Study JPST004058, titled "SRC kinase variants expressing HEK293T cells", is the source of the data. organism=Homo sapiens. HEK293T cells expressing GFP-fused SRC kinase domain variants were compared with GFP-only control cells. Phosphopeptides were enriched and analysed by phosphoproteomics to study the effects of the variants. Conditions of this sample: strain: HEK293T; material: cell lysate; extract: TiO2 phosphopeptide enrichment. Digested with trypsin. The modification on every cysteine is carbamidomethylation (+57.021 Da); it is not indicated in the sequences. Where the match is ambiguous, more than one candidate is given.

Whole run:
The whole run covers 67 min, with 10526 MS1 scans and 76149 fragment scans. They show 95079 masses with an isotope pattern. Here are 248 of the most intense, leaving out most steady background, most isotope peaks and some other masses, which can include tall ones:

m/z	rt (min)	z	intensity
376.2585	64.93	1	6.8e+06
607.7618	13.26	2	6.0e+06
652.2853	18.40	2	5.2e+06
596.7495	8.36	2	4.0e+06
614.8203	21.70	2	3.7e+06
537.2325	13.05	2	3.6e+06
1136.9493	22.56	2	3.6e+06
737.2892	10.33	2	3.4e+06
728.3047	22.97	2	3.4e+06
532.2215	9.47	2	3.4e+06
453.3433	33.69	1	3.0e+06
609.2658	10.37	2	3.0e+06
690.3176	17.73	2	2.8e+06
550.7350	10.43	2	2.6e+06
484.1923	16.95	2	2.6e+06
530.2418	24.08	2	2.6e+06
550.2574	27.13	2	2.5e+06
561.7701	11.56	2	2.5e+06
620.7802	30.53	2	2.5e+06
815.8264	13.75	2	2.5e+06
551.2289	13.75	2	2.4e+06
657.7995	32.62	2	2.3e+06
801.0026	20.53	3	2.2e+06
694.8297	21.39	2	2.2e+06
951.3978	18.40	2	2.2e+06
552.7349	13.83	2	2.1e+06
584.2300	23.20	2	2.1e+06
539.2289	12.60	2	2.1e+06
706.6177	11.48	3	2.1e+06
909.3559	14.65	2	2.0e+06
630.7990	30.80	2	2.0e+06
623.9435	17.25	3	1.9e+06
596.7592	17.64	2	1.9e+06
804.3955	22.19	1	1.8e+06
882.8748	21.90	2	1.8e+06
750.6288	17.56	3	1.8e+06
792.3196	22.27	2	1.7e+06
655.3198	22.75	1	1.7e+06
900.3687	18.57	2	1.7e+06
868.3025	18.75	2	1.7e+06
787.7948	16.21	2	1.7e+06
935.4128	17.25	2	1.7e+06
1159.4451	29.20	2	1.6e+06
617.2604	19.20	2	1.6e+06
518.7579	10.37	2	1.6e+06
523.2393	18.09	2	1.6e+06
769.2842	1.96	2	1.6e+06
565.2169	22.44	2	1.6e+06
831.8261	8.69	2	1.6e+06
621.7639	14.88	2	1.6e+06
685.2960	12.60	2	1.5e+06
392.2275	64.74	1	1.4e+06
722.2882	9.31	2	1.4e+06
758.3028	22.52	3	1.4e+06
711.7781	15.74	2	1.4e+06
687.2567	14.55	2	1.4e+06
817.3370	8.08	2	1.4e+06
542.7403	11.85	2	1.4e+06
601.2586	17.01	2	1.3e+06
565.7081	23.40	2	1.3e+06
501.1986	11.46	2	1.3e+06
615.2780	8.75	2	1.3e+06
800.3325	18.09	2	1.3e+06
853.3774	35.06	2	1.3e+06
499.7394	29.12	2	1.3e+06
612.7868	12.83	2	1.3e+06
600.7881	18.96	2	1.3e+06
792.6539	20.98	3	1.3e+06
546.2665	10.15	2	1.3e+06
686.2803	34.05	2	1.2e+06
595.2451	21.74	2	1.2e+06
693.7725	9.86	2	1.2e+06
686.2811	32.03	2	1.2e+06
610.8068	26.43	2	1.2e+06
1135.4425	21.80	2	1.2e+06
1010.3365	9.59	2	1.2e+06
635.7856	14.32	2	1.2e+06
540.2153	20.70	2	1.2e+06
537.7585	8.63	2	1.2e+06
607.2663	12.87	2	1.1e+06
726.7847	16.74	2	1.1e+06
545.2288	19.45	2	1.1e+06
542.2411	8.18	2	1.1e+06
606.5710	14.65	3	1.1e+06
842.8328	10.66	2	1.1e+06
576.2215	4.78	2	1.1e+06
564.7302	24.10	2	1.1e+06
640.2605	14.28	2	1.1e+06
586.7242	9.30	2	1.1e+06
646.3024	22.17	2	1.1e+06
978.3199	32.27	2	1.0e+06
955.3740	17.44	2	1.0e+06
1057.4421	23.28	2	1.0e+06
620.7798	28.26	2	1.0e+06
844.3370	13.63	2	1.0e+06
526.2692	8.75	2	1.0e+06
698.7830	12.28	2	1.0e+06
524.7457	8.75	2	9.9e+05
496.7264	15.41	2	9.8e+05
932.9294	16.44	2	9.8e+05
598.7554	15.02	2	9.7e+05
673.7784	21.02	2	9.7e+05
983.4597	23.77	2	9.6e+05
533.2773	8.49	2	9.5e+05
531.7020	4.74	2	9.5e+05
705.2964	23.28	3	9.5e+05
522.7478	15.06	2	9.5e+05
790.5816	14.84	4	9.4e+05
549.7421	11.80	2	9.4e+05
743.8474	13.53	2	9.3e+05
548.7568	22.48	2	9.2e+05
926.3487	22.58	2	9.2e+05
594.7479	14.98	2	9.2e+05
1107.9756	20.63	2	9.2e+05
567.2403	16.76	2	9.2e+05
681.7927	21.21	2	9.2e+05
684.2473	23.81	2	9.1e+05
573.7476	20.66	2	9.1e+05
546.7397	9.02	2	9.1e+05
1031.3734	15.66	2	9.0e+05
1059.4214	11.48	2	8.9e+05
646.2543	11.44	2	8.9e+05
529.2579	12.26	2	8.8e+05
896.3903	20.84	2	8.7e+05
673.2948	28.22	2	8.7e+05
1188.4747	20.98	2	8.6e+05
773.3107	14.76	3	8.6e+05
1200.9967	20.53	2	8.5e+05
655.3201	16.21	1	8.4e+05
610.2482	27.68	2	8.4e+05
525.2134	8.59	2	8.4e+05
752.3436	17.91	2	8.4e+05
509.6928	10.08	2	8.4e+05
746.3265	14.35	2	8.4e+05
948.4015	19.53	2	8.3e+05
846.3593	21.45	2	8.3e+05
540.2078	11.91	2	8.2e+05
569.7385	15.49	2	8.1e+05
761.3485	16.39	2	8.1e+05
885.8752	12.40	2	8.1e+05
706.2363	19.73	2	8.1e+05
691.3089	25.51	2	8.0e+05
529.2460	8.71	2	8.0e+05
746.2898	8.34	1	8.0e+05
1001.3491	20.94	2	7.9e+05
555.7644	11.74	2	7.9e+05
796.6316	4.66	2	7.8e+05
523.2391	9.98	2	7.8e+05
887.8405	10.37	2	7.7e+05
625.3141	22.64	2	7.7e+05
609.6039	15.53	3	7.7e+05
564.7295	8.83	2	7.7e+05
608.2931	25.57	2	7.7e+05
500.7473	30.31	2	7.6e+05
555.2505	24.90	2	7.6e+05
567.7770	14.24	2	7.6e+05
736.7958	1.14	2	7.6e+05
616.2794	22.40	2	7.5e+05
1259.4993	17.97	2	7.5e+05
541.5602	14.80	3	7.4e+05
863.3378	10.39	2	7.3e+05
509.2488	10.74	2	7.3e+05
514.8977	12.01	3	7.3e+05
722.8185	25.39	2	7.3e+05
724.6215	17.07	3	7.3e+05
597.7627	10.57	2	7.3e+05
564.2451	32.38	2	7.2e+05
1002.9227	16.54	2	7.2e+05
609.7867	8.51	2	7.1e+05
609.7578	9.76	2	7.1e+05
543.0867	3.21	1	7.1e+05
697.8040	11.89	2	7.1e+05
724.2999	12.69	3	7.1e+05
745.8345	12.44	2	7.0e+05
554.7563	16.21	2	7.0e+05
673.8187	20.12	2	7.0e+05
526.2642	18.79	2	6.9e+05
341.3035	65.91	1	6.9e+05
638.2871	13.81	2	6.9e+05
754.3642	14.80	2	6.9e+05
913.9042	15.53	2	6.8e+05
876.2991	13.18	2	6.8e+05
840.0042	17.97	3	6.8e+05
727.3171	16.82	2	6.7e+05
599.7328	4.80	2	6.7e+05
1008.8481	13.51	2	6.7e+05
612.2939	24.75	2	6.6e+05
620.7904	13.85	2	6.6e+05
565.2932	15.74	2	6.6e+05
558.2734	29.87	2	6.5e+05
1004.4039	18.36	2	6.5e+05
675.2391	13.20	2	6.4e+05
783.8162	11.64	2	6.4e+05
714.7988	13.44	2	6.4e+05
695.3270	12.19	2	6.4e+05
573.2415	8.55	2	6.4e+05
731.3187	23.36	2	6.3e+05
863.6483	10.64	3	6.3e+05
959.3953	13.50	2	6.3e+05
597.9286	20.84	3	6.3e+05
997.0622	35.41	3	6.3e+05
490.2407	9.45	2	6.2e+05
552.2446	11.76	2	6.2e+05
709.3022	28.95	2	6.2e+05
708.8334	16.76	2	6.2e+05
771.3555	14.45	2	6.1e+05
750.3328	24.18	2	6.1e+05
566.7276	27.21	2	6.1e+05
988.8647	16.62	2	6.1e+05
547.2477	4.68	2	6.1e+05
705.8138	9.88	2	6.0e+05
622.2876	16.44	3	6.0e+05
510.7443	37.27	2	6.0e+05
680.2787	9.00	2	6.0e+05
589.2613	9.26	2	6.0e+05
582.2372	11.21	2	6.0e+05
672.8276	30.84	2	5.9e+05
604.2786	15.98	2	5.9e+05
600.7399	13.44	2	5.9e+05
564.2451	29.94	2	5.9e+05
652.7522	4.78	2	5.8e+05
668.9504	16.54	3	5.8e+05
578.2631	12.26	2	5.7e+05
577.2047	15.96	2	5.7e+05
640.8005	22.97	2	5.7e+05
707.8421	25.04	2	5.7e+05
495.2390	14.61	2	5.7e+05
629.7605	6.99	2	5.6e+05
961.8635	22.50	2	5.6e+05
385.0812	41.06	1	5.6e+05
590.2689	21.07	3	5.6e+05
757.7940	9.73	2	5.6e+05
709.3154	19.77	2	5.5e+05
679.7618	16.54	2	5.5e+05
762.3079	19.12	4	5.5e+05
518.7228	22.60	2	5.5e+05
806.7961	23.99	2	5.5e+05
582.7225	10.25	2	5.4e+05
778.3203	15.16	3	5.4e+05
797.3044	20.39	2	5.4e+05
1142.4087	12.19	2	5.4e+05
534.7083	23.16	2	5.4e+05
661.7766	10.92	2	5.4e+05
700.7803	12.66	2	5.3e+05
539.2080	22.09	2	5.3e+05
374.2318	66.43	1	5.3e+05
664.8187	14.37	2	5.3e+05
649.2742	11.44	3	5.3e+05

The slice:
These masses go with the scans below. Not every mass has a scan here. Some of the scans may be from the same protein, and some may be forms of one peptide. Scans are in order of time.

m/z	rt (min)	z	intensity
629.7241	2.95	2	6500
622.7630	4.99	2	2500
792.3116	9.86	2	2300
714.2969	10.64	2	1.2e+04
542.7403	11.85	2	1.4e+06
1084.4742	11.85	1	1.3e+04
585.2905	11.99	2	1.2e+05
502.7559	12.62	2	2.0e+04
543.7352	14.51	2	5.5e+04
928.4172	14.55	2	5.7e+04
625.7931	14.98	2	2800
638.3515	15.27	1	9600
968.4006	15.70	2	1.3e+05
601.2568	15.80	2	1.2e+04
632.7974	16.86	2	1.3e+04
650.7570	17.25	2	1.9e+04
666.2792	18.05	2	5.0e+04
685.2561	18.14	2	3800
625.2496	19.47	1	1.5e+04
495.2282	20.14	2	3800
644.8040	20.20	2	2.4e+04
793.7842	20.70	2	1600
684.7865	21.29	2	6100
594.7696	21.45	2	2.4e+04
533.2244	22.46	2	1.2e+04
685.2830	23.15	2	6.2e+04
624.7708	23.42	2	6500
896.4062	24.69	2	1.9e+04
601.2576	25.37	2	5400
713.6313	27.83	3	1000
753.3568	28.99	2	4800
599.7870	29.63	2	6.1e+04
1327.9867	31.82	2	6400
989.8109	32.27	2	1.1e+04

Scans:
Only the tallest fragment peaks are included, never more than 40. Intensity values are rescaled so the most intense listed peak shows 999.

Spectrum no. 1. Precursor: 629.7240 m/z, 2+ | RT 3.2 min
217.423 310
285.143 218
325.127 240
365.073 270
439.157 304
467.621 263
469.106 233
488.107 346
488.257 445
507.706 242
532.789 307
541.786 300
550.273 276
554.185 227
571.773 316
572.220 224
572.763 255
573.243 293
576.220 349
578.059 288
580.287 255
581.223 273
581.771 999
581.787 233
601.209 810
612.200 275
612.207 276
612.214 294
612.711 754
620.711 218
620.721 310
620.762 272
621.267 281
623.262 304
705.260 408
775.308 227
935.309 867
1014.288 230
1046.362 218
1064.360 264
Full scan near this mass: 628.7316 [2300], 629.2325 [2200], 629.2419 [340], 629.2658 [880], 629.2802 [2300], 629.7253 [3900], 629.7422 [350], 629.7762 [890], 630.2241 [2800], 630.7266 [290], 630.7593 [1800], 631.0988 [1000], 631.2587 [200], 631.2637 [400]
Possible identities: {"GHEDDSY(+79.97)EAR": "99%"}
Explained peaks:
705.26,y5
935.31,y7
1064.36,y8
601.21,y9++
439.16,b4
554.19,b5
1046.36,y8-H2O
620.72,p-H2O++

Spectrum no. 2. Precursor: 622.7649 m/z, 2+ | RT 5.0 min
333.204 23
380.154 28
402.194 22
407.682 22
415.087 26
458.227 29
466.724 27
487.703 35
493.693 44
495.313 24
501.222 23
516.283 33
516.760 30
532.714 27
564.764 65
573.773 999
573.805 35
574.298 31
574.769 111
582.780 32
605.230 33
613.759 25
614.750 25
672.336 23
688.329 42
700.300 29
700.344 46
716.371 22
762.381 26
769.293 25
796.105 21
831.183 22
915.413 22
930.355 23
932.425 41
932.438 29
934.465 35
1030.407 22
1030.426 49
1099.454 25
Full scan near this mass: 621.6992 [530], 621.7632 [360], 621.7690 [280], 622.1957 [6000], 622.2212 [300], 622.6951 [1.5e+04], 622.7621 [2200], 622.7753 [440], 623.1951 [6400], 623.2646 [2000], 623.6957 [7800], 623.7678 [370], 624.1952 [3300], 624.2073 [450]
Possible identities: {"DVSETRGS(+79.97)EGK": "90%"}
Explained peaks:
407.68,y7++
1030.43,y9
688.33,b6
402.19,y4-H3PO4
716.37,y7-H3PO4
932.44,y9-H3PO4
466.72,y9-H3PO4++
573.77,p-H3PO4++
613.76,p-H2O++

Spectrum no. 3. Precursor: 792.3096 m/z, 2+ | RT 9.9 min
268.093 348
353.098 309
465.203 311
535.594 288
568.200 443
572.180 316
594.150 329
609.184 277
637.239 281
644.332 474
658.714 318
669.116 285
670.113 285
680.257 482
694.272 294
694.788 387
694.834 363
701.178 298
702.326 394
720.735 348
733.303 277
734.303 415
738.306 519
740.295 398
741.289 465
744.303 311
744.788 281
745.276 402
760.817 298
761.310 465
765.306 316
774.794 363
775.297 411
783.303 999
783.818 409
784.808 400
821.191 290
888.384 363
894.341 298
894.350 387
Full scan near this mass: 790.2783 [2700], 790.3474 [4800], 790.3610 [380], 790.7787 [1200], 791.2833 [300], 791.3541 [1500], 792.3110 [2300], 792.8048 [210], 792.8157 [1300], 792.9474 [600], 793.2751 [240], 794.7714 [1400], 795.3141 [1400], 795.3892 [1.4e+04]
Possible identities: {"NESSNASEEEACEK": "60%", "something unlisted": "40%"}
Explained peaks:
765.31,y6
894.35,y7
783.30,p-H2O++

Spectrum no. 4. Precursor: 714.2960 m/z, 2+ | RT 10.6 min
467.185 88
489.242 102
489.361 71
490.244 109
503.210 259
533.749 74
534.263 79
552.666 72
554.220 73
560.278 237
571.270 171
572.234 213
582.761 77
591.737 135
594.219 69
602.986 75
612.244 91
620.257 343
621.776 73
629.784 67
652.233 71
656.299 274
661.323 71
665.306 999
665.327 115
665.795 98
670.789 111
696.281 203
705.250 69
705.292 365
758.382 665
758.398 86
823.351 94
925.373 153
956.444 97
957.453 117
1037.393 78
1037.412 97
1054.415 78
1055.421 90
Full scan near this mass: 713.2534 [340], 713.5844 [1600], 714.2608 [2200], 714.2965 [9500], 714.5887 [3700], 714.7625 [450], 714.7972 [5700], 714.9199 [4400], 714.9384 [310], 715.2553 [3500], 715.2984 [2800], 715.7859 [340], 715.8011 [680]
Possible identities: no reliable match

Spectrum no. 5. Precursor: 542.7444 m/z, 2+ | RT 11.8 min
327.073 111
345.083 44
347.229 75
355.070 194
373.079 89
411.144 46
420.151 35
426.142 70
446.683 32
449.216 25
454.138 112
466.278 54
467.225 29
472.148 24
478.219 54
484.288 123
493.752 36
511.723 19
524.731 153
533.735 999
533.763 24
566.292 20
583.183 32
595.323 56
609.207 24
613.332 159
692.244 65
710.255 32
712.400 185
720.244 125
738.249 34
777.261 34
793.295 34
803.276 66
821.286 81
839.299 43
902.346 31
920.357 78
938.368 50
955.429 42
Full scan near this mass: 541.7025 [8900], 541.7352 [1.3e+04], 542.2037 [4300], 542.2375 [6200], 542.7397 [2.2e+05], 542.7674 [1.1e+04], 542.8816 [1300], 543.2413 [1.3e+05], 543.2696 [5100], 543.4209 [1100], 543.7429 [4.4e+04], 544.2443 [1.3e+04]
Possible identities: {"EY(+79.97)VEHTVK": "90%"}
Explained peaks:
347.23,y3
484.29,y4
613.33,y5
712.40,y6
955.43,y7
478.22,y7++
373.08,b2
472.15,b3
738.25,b5
839.30,b6
420.15,b6++
938.37,b7
466.28,y4-H2O
595.32,y5-H2O
355.07,b2-H2O
454.14,b3-H2O
583.18,b4-H2O
720.24,b5-H2O
821.29,b6-H2O
411.14,b6-H2O++
920.36,b7-H2O
345.08,a2
710.26,a5
493.75,p-H3PO4++
533.74,p-H2O++
467.23,VEHT internal
609.21,Y(+79.97)VEH internal

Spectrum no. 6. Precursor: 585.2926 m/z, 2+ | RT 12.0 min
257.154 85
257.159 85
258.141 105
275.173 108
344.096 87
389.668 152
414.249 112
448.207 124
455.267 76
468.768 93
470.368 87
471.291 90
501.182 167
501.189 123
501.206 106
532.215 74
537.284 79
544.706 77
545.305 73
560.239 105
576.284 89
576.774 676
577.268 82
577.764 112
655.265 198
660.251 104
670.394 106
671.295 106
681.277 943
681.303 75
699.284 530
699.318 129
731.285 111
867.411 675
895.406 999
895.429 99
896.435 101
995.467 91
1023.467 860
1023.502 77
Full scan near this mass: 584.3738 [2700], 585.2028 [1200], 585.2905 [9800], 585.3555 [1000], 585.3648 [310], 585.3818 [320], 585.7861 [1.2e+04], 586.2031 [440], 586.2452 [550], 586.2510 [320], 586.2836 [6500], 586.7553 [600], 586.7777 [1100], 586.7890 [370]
Possible identities: {"Y(+79.97)TRPTPVQK": "95%"}
Explained peaks:
275.17,y2
471.29,y4
501.19,b3
699.28,b5
895.41,b7
448.21,b7++
1023.47,b8
257.16,y2-H2O
258.14,y2-NH3
455.27,y8-NH3++
681.28,b5-H2O
389.67,b6-H2O++
671.30,a5
867.41,a7
995.47,a8
576.28,p-H2O++
576.77,p-NH3++

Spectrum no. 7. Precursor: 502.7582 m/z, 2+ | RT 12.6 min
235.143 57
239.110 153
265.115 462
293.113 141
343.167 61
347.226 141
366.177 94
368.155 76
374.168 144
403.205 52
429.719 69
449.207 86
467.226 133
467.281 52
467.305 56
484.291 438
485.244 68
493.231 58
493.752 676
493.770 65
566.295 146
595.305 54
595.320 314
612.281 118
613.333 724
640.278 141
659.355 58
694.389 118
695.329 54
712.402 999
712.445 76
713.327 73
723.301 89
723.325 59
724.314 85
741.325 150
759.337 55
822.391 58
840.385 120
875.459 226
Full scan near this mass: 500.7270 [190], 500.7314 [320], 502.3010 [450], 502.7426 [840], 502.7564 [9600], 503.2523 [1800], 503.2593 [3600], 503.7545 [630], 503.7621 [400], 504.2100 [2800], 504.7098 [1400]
Relative to scan 5, the neutral mass is about 79.97 Da lighter. The peaks in common include scan 5's y3, y4, y5 and y6. Moved by the same mass: that scan's b2 to 293.11, b6 to 759.34, y7 to 875.46.
Possible identities: {"EYVEHTVK": "99%"}
Explained peaks:
347.23,y3
484.29,y4
613.33,y5
712.40,y6
875.46,y7
293.11,b2
759.34,b6
595.32,y5-H2O
694.39,y6-H2O
429.72,y7-NH3++
374.17,b3-H2O
640.28,b5-H2O
741.33,b6-H2O
840.39,b7-H2O
265.12,a2
493.75,p-H2O++
366.18,VEH internal
467.23,VEHT internal

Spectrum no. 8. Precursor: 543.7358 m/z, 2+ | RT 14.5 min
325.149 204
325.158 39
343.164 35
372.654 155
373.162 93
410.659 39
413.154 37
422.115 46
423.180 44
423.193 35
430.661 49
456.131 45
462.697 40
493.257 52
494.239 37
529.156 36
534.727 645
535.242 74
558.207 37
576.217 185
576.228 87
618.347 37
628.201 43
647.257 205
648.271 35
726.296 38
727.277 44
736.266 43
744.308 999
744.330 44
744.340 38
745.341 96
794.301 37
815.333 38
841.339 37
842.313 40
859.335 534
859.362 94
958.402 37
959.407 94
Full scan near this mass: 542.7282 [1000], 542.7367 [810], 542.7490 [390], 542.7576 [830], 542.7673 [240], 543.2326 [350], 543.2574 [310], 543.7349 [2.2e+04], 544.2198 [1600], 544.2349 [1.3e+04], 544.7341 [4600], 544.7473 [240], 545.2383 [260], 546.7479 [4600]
Possible identities: {"QVDPAY(+79.97)TGR": "99%"}
Explained peaks:
576.22,y4
647.26,y5
744.31,y6
372.65,y6++
859.34,y7
958.40,y8
343.16,b3
558.21,y4-H2O
726.30,y6-H2O
727.28,y6-NH3
842.31,y7-NH3
325.15,b3-H2O
423.19,b4-NH3
736.27,b6-H2O
534.73,p-H2O++

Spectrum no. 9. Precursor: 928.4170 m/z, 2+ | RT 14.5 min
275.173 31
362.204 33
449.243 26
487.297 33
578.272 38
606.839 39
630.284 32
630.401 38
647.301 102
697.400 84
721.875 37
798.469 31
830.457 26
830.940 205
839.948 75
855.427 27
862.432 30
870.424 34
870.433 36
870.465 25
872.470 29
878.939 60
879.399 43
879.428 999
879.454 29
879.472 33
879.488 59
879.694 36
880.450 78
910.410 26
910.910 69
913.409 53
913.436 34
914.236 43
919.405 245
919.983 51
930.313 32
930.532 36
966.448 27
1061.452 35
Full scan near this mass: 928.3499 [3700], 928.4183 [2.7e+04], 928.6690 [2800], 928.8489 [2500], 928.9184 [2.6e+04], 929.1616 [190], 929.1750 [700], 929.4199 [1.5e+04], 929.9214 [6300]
Possible identities: {"LS(+79.97)SLRASTSKS(+79.97)ESSQK": "20%", "LSS(+79.97)LRASTSKS(+79.97)ESSQK": "15%", "LSSLRAS(+79.97)TSKS(+79.97)ESSQK": "10%", "LS(+79.97)SLRASTS(+79.97)KSESSQK": "10%", "something unlisted": "45%"}
Explained peaks under the best match:
275.17,y2
362.20,y3
449.24,y4
578.27,y5
1061.45,y9
647.30,y6-H3PO4
862.43,y8-H3PO4
697.40,b7-H3PO4
879.40,b8-NH3
966.45,b9-NH3
879.43,p-H3PO4++
919.41,p-H2O++

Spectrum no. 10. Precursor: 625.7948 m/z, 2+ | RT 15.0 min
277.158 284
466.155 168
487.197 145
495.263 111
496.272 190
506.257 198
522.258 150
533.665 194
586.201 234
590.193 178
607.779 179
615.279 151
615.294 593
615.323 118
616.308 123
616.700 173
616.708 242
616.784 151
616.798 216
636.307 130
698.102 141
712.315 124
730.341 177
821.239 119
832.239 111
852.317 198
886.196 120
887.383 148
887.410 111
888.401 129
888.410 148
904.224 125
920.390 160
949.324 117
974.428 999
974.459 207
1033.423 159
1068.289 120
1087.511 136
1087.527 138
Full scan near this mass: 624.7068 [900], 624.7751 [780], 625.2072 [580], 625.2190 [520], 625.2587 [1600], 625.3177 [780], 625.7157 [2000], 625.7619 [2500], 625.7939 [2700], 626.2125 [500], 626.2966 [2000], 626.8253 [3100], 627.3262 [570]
Possible identities: {"YLSSANPNDNR": "99%"}
Explained peaks:
615.28,y5
887.38,y8
974.43,y9
1087.51,y10
277.16,b2
522.26,b5
636.31,b6
712.32,y6-NH3
616.78,p-H2O++

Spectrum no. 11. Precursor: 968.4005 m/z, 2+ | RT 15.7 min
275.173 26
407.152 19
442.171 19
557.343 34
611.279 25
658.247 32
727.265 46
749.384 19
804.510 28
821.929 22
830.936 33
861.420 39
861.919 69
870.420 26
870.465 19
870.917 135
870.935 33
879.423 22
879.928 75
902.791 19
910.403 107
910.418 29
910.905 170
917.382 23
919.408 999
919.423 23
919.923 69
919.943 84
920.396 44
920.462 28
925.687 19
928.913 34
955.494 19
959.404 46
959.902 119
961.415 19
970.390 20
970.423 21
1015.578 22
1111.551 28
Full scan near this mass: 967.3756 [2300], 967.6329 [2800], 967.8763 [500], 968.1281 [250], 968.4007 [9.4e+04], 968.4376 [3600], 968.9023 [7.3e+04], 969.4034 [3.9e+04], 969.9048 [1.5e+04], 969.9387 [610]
Possible identities: {"LSSLRAS(+79.97)TSKS(+79.97)ESS(+79.97)QK": "20%", "LSSLRASTS(+79.97)KS(+79.97)ESS(+79.97)QK": "10%", "LSSLRAST(+79.97)SKS(+79.97)ESS(+79.97)QK": "5%", "something unlisted": "65%"}
Explained peaks under the best match:
275.17,y2
442.17,y3
658.25,y5
557.34,b5
1111.55,b10
727.27,y6-H3PO4
919.41,p-H3PO4++

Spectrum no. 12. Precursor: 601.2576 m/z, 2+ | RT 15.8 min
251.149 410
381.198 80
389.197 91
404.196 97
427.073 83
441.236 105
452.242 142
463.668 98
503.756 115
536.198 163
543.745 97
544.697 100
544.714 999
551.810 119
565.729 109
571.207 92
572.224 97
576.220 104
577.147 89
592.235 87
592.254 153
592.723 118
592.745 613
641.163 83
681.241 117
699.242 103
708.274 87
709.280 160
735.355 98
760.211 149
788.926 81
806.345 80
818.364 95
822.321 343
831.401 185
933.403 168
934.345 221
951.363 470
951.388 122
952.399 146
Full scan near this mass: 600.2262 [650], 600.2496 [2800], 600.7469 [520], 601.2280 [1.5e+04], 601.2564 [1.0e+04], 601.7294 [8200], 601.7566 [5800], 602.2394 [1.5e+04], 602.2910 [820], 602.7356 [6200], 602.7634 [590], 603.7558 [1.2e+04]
Possible identities: {"IHENGY(+79.97)NFK": "99%"}
Explained peaks:
708.27,y5
822.32,y6
951.36,y7
544.71,y8++
251.15,b2
934.35,y7-NH3
536.20,y8-NH3++
592.25,p-H2O++
592.75,p-NH3++

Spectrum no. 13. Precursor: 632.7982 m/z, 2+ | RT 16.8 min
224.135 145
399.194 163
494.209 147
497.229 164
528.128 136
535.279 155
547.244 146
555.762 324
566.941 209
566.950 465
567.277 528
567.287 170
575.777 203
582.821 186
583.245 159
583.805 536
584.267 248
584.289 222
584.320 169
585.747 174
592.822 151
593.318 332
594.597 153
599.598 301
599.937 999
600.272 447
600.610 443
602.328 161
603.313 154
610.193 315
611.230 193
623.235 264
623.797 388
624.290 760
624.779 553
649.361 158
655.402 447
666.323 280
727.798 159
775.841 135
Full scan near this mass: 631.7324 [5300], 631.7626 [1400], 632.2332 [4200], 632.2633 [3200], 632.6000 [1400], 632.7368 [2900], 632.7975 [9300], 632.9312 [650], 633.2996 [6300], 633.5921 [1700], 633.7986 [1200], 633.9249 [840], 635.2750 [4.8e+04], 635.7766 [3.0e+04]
Possible identities: {"PGPY(+79.97)DRPIGGR": "45%", "something unlisted": "55%"}
Explained peaks:
655.40,y6
555.76,y9++
584.27,y10++
610.19,b5
547.24,y9-NH3++
224.14,a3
583.81,p-H3PO4++
623.80,p-H2O++
624.29,p-NH3++

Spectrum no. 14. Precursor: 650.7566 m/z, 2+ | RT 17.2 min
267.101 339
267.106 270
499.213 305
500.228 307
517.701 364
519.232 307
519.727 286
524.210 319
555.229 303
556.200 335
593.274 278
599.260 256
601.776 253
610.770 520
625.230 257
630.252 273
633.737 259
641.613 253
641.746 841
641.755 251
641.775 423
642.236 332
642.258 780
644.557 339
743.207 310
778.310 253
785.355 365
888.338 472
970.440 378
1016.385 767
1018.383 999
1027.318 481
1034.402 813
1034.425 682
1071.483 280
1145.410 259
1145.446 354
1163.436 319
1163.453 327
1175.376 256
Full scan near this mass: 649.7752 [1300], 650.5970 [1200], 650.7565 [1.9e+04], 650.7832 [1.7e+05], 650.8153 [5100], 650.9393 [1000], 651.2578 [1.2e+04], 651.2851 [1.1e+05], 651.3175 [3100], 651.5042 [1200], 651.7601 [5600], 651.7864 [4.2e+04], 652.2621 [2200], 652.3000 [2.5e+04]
Possible identities: {"HEQEY(+79.97)MEVR": "99%"}
Explained peaks:
1034.40,y7
517.70,y7++
1163.44,y8
267.11,b2
524.21,b4
1027.32,b7
888.34,y6-H2O
1016.39,y7-H2O
1145.45,y8-H2O
641.75,p-H2O++
642.24,p-NH3++

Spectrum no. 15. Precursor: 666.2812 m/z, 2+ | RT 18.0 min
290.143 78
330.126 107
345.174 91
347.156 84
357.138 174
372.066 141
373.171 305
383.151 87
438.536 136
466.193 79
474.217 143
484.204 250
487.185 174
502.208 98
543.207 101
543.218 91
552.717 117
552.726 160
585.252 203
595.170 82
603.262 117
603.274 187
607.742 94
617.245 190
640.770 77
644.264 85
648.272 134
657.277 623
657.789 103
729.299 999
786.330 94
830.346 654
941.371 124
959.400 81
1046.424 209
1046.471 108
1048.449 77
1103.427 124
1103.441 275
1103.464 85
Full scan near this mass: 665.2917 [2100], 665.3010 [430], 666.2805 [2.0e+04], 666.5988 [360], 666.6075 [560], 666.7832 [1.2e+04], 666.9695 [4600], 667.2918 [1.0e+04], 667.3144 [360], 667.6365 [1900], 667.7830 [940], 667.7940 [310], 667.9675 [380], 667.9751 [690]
Possible identities: {"VEGSETPY(+79.97)VDR": "99%"}
Explained peaks:
290.14,y2
729.30,y5
830.35,y6
959.40,y7
1046.42,y8
1103.44,y9
373.17,b4
502.21,b5
603.26,b6
941.37,y7-H2O
543.22,y9-H2O++
607.74,y10-H2O++
484.20,b5-H2O
585.25,b6-H2O
345.17,a4
474.22,a5
657.28,p-H2O++

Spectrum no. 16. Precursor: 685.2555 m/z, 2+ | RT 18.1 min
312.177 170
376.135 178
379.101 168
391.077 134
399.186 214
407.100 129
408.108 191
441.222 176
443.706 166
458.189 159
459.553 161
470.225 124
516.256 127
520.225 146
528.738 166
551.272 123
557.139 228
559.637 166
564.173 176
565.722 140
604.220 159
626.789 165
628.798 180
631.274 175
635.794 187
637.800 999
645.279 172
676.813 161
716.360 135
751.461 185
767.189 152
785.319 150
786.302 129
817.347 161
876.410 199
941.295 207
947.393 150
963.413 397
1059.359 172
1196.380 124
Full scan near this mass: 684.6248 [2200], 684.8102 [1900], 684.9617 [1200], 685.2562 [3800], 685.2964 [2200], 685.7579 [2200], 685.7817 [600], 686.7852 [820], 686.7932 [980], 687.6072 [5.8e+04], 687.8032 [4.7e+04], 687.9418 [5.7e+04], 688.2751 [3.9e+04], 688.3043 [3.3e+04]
Possible identities: {"YY(+79.97)SCFQEHR": "80%", "Y(+79.97)YSCFQEHR": "15%"}
Explained peaks under the best match:
312.18,y2
441.22,y3
716.36,y5
963.41,y7
407.10,b2
551.27,y4-H2O
379.10,a2

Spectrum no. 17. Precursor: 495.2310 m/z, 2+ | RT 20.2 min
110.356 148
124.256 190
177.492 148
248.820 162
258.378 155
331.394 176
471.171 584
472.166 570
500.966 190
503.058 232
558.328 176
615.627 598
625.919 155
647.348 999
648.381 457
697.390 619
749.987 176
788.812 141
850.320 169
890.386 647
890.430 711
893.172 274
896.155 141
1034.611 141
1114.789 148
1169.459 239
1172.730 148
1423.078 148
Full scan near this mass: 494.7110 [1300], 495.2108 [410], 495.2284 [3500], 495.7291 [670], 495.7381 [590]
Possible identities: {"VY(+79.97)QMLQK": "85%", "something unlisted": "15%"}
Explained peaks:
647.35,y5
890.39,y6
471.17,b3

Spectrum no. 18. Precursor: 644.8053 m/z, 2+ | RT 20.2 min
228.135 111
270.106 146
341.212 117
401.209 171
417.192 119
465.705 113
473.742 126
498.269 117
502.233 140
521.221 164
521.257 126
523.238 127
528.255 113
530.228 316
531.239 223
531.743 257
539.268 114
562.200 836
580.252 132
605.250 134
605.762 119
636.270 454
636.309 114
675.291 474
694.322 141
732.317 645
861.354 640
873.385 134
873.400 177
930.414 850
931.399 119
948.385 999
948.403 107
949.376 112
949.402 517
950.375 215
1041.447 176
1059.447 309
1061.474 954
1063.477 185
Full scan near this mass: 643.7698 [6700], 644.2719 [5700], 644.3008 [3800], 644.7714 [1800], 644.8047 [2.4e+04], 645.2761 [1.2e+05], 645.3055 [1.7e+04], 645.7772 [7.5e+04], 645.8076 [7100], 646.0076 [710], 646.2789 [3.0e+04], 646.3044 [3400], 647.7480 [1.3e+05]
Possible identities: {"INISEGNCPER": "99%"}
Explained peaks:
401.21,y3
675.29,y5
732.32,y6
861.35,y7
948.39,y8
1061.47,y9
531.24,y9++
228.14,b2
531.74,y9++ isotope

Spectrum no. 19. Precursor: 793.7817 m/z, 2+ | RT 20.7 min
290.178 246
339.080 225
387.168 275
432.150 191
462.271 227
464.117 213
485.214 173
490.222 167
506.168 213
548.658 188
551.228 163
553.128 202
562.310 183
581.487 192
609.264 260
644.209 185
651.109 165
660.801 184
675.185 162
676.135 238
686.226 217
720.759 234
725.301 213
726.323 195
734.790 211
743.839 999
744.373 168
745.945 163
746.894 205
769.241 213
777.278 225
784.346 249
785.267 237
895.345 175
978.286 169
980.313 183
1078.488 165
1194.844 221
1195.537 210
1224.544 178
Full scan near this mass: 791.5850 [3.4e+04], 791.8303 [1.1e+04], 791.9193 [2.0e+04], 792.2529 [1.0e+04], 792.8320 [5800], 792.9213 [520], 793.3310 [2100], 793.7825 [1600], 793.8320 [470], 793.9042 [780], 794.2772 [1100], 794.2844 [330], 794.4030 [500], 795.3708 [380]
Possible identities: {"NNYGY(+79.97)GNDGFDDR": "30%", "NNY(+79.97)GYGNDGFDDR": "10%", "something unlisted": "60%"}
Explained peaks under the best match:
609.26,y5
895.35,y8
978.29,b8
387.17,y3-H2O
432.15,b4-NH3
675.19,b5-NH3
785.27,p-NH3++

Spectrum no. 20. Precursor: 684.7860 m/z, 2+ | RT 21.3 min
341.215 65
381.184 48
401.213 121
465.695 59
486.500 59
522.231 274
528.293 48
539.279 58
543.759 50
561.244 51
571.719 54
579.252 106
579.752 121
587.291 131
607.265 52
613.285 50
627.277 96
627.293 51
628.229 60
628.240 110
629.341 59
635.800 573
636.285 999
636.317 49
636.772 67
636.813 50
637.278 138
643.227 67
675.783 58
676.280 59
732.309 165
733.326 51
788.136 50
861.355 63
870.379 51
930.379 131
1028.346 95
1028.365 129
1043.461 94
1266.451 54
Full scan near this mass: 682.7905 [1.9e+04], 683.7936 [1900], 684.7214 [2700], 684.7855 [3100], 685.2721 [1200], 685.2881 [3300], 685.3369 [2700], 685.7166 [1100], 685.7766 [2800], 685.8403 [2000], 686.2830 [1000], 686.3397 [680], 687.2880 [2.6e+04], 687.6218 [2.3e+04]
Compared with scan 18, the neutral mass is about 79.96 Da heavier. Recurring here: that scan's y3, y6 and y7. Shifted by that mass: scan 18's y8 to 1028.35.
Possible identities: {"INIS(+79.97)EGNCPER": "99%"}
Explained peaks:
401.21,y3
561.24,y4
732.31,y6
861.36,y7
1028.35,y8
628.24,y10++
341.22,b3
930.38,y8-H3PO4
465.70,y8-H3PO4++
1043.46,y9-H3PO4
522.23,y9-H3PO4++
579.25,y10-H3PO4++
539.28,b5-H3PO4
870.38,b8-H3PO4
635.80,p-H3PO4++
675.78,p-H2O++
676.28,p-NH3++
579.75,y10-H3PO4++ isotope

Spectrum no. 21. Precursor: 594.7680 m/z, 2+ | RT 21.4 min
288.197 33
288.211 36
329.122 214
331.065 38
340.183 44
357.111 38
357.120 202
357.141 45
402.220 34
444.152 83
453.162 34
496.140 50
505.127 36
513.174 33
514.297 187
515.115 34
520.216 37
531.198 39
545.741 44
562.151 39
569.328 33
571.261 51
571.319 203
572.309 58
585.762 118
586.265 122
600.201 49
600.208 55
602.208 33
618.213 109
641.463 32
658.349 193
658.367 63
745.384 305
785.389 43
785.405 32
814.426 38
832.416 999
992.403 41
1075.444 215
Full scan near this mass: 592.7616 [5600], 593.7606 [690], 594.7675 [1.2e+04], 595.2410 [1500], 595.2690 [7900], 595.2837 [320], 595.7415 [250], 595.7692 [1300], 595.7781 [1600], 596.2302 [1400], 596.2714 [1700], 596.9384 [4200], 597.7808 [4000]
Possible identities: {"LY(+79.97)SSSGPELR": "99%"}
Explained peaks:
514.30,y4
571.32,y5
658.35,y6
745.38,y7
832.42,y8
1075.44,y9
357.12,b2
444.15,b3
618.21,b5
513.17,b4-H2O
600.21,b5-H2O
329.12,a2
585.76,p-H2O++
340.18,PEL internal
586.27,p-H2O++ isotope

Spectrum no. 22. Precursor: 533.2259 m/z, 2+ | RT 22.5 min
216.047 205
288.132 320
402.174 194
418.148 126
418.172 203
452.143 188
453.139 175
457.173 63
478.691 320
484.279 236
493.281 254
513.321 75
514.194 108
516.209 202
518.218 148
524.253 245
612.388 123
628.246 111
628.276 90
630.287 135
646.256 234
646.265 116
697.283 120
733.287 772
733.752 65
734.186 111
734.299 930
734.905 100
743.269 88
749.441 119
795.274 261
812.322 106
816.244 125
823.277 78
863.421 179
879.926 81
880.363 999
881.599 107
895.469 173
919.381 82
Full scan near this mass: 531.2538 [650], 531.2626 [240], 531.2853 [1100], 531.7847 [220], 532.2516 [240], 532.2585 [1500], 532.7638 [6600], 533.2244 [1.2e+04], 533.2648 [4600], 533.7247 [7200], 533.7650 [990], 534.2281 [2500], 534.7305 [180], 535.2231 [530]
Possible identities: {"GQFSEVY(+79.97)R": "99%"}
Explained peaks:
418.15,y2
646.26,y4
733.29,y5
880.36,y6
628.25,y4-H2O
402.17,b4-H2O
630.29,b6-H2O

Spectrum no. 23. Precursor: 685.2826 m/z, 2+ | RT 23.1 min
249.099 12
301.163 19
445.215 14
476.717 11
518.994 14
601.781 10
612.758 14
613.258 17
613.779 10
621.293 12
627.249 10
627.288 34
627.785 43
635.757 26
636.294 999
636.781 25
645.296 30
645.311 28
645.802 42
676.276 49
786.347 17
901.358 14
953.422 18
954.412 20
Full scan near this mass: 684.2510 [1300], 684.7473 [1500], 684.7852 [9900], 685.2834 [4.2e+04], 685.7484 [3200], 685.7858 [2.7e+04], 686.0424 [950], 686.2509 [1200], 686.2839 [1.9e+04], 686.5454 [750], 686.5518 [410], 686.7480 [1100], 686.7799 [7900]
Possible identities: {"SSFFSDRGS(+79.97)GSR": "55%", "SSFFSDRGSGS(+79.97)R": "25%", "S(+79.97)SFFSDRGSGSR": "5%", "something unlisted": "15%"}
Explained peaks under the best match:
901.36,y8
301.16,y3-H2O
445.22,y5-H3PO4
953.42,b9-H3PO4
636.29,p-H3PO4++
676.28,p-H2O++

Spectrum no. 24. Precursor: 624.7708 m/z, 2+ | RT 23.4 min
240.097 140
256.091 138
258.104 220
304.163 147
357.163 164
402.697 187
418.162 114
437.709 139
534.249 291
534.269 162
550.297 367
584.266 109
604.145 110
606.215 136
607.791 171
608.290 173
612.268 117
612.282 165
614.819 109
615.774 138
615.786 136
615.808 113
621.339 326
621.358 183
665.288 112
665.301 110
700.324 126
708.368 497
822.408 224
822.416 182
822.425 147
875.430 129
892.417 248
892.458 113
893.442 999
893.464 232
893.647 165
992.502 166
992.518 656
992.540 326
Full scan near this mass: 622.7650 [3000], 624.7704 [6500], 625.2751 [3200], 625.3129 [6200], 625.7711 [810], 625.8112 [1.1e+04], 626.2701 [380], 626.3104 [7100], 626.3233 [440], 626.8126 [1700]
Possible identities: {"LY(+79.97)QVMETER": "90%"}
Explained peaks:
304.16,y2
534.25,y4
665.29,y5
892.42,y7
437.71,y7-H2O++
615.77,p-H2O++
Likely also present: EQVANSAFVER, 2+, precursor 625.31. Ions: y4 550.30, y5 621.34, b7 700.32, y6 708.37, y7 822.41, y8 893.44, y9 992.52

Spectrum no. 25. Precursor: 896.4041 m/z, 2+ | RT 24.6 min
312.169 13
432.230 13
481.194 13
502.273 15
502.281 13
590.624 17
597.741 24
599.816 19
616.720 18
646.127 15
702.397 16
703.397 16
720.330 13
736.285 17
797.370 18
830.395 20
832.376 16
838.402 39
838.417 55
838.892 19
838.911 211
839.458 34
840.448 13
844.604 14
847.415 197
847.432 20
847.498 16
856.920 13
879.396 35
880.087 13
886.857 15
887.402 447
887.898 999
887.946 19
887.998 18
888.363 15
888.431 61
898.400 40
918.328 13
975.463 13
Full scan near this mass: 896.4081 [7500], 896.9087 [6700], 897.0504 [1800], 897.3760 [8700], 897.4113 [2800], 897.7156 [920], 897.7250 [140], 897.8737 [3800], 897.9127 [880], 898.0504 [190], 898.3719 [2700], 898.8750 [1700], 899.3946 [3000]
Possible identities: {"QLSADS(+79.97)AEAHSLNVNR": "55%", "QLS(+79.97)ADSAEAHSLNVNR": "30%", "QLSADSAEAHS(+79.97)LNVNR": "5%"}
Explained peaks under the best match:
502.27,y4
702.40,y6
839.46,y7
832.38,y15++
847.42,p-H3PO4++
887.40,p-H2O++
887.90,p-NH3++

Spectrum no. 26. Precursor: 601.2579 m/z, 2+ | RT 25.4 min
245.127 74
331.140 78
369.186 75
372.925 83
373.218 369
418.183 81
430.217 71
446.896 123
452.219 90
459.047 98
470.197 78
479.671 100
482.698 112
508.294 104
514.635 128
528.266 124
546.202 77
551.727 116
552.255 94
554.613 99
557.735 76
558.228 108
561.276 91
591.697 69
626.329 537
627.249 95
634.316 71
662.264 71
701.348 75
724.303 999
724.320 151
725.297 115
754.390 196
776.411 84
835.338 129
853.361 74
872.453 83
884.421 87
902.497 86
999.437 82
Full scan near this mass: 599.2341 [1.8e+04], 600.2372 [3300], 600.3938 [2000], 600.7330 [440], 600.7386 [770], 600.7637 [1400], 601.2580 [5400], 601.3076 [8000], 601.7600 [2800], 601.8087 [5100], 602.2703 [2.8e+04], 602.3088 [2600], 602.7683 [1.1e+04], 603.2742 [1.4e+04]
Possible identities: {"AMFQPSS(+79.97)PTR": "80%", "AMFQPS(+79.97)SPTR": "15%"}
Explained peaks under the best match:
373.22,y3
627.25,y5
724.30,y6
999.44,y8
626.33,y6-H3PO4
754.39,y7-H3PO4
835.34,y7-NH3
558.23,b5-NH3

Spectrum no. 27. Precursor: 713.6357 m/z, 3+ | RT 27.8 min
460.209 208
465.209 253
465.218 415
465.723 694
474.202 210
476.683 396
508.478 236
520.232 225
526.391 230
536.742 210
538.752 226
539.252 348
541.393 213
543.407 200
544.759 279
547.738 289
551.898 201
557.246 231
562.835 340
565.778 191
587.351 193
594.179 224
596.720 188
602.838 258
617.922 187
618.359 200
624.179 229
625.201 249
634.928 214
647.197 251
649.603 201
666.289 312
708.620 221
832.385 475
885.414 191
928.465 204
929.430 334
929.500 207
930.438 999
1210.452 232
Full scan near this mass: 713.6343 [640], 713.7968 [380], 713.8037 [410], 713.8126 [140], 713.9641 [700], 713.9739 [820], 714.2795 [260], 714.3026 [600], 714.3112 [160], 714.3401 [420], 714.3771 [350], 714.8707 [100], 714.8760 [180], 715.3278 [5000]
Possible identities: {"ERTS(+79.97)S(+79.97)LTQFPPSQSEER": "25%", "ERTSS(+79.97)LT(+79.97)QFPPSQSEER": "20%", "ERTS(+79.97)SLT(+79.97)QFPPSQSEER": "15%", "ERT(+79.97)SS(+79.97)LTQFPPSQSEER": "10%", "something unlisted": "30%"}
Explained peaks under the best match:
520.23,y4
832.39,y7
929.43,y8
465.22,y8++
538.75,y9++
1210.45,b9
596.72,b9-H2O++

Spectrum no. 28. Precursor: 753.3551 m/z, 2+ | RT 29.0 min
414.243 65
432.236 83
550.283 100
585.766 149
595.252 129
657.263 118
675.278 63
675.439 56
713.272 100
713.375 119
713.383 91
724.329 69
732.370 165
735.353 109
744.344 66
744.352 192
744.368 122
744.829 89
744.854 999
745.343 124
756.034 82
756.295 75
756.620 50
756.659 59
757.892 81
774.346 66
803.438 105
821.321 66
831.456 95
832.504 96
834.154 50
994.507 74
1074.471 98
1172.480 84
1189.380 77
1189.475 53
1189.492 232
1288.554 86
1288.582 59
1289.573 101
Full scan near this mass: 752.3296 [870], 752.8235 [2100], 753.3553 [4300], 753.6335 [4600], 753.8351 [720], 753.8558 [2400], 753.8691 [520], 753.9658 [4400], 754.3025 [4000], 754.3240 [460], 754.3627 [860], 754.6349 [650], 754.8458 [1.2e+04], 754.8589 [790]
Possible identities: {"RPDVTYVY(+79.97)DVAK": "90%"}
Explained peaks:
675.28,y5
774.35,y6
732.37,b6
1074.47,b8
1189.49,b9
595.25,b9++
1288.55,b10
657.26,y5-H2O
1172.48,b9-NH3
744.35,p-H2O++

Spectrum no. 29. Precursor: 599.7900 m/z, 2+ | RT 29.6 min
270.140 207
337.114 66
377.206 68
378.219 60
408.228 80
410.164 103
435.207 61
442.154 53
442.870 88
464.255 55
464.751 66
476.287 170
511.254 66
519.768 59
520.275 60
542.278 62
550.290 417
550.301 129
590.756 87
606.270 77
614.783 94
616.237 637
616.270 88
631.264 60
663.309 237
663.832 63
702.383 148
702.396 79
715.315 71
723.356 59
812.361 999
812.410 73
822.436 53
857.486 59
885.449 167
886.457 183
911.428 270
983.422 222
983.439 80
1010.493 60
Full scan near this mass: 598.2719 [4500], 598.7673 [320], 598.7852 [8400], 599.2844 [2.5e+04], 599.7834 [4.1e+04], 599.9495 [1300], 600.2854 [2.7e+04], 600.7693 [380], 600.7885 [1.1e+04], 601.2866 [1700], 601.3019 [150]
Possible identities: {"STVVPVPY(+79.97)EK": "99%"}
Explained peaks:
616.24,y4
715.32,y5
812.36,y6
911.43,y7
1010.49,y8
270.14,b3-H2O

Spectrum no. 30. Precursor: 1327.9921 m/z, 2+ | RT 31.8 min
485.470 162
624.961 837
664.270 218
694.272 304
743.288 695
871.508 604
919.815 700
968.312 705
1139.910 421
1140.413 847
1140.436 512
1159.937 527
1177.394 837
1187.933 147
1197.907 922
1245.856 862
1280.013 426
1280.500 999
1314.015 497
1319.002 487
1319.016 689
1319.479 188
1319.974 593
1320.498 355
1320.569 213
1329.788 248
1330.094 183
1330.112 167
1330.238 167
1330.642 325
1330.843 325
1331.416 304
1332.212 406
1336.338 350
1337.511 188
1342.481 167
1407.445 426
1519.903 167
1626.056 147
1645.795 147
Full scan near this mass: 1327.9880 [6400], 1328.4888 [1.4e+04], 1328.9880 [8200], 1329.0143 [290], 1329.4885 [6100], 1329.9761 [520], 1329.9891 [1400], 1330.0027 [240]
Possible identities: no peptide assigned

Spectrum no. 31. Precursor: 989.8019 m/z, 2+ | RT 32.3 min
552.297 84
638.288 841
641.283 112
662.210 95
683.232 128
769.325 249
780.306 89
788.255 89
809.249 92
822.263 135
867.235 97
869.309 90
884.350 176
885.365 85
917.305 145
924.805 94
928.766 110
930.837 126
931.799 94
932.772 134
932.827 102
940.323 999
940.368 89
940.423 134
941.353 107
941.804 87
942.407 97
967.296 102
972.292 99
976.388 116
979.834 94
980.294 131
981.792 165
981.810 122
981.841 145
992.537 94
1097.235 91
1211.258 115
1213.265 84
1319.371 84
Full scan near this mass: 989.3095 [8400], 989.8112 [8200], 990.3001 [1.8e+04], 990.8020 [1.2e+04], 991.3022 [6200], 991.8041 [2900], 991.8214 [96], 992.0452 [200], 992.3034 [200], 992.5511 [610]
Possible identities: unassigned

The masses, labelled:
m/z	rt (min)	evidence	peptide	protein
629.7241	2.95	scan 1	GHEDDSY(+79.97)EAR	ADNP
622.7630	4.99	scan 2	DVSETRGS(+79.97)EGK	MLLT10
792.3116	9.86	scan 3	NESSNASEEEACEK (uncertain)	RANBP3, if the peptide is right
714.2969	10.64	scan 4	unknown	-
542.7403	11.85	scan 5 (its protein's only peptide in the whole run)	EY(+79.97)VEHTVK	DNAJC8 (rests on one peptide)
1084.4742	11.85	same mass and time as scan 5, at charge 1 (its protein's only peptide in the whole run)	EY(+79.97)VEHTVK	DNAJC8 (rests on one peptide)
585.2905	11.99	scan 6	Y(+79.97)TRPTPVQK	DDX3X (or a close relative)
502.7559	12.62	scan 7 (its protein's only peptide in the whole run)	EYVEHTVK	DNAJC8 (rests on one peptide)
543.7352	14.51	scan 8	QVDPAY(+79.97)TGR	EPS15L1
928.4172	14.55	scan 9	LS(+79.97)SLRASTSKS(+79.97)ESSQK (only a guess)	RPS6, if the peptide is right
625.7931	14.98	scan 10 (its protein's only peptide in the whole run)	YLSSANPNDNR	ROCK1 (rests on one peptide)
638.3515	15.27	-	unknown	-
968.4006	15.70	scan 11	LSSLRAS(+79.97)TSKS(+79.97)ESS(+79.97)QK (only a guess)	RPS6, if the peptide is right
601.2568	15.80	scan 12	IHENGY(+79.97)NFK	NEK7 (or a close relative)
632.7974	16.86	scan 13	PGPY(+79.97)DRPIGGR (only a guess)	HNRNPH3, if the peptide is right
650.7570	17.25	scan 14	HEQEY(+79.97)MEVR	TMED2
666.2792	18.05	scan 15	VEGSETPY(+79.97)VDR	ESS2
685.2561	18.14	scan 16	YY(+79.97)SCFQEHR (site uncertain)	ZNF618
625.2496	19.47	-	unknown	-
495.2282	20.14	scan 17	VY(+79.97)QMLQK	RIPK1
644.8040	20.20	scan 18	INISEGNCPER	PCBP1 (or a close relative)
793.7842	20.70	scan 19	NNYGY(+79.97)GNDGFDDR (only a guess)	HNRNPH3, if the peptide is right
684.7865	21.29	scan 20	INIS(+79.97)EGNCPER	PCBP1 (or a close relative)
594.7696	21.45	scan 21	LY(+79.97)SSSGPELR	FHOD1
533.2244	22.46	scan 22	GQFSEVY(+79.97)R	NEK7
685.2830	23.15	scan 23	SSFFSDRGS(+79.97)GSR (site uncertain)	DDX3X
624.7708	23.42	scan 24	LY(+79.97)QVMETER	SIK3
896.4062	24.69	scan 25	QLSADS(+79.97)AEAHSLNVNR (site uncertain)	SIK3
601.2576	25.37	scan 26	AMFQPSS(+79.97)PTR (site uncertain)	GTF3C2
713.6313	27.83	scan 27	ERTS(+79.97)S(+79.97)LTQFPPSQSEER (only a guess)	RANBP3, if the peptide is right
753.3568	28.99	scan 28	RPDVTYVY(+79.97)DVAK	NEK7
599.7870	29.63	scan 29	STVVPVPY(+79.97)EK	GTF2I
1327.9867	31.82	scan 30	unknown	-
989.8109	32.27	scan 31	unknown	-

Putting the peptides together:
- Scans 6 and 23: 2 peptides of ATP-dependent RNA helicase DDX3X (DDX3X, O00571). These scans cover residues 82-93 and 200-208 of its 662 residues. 1 of the peptides could also come from a close relative.
- Scans 12, 22 and 28: 3 peptides of Serine/threonine-protein kinase Nek7 (NEK7, Q8TDX7). These scans cover residues 43-50, 208-216 and 282-293 of its 302 residues. 1 of the peptides could also come from a close relative.
- Scans 24 and 25: 2 peptides of Serine/threonine-protein kinase SIK3 (SIK3, Q9Y2K2). These scans cover residues 128-136 and 864-879 of its 1321 residues.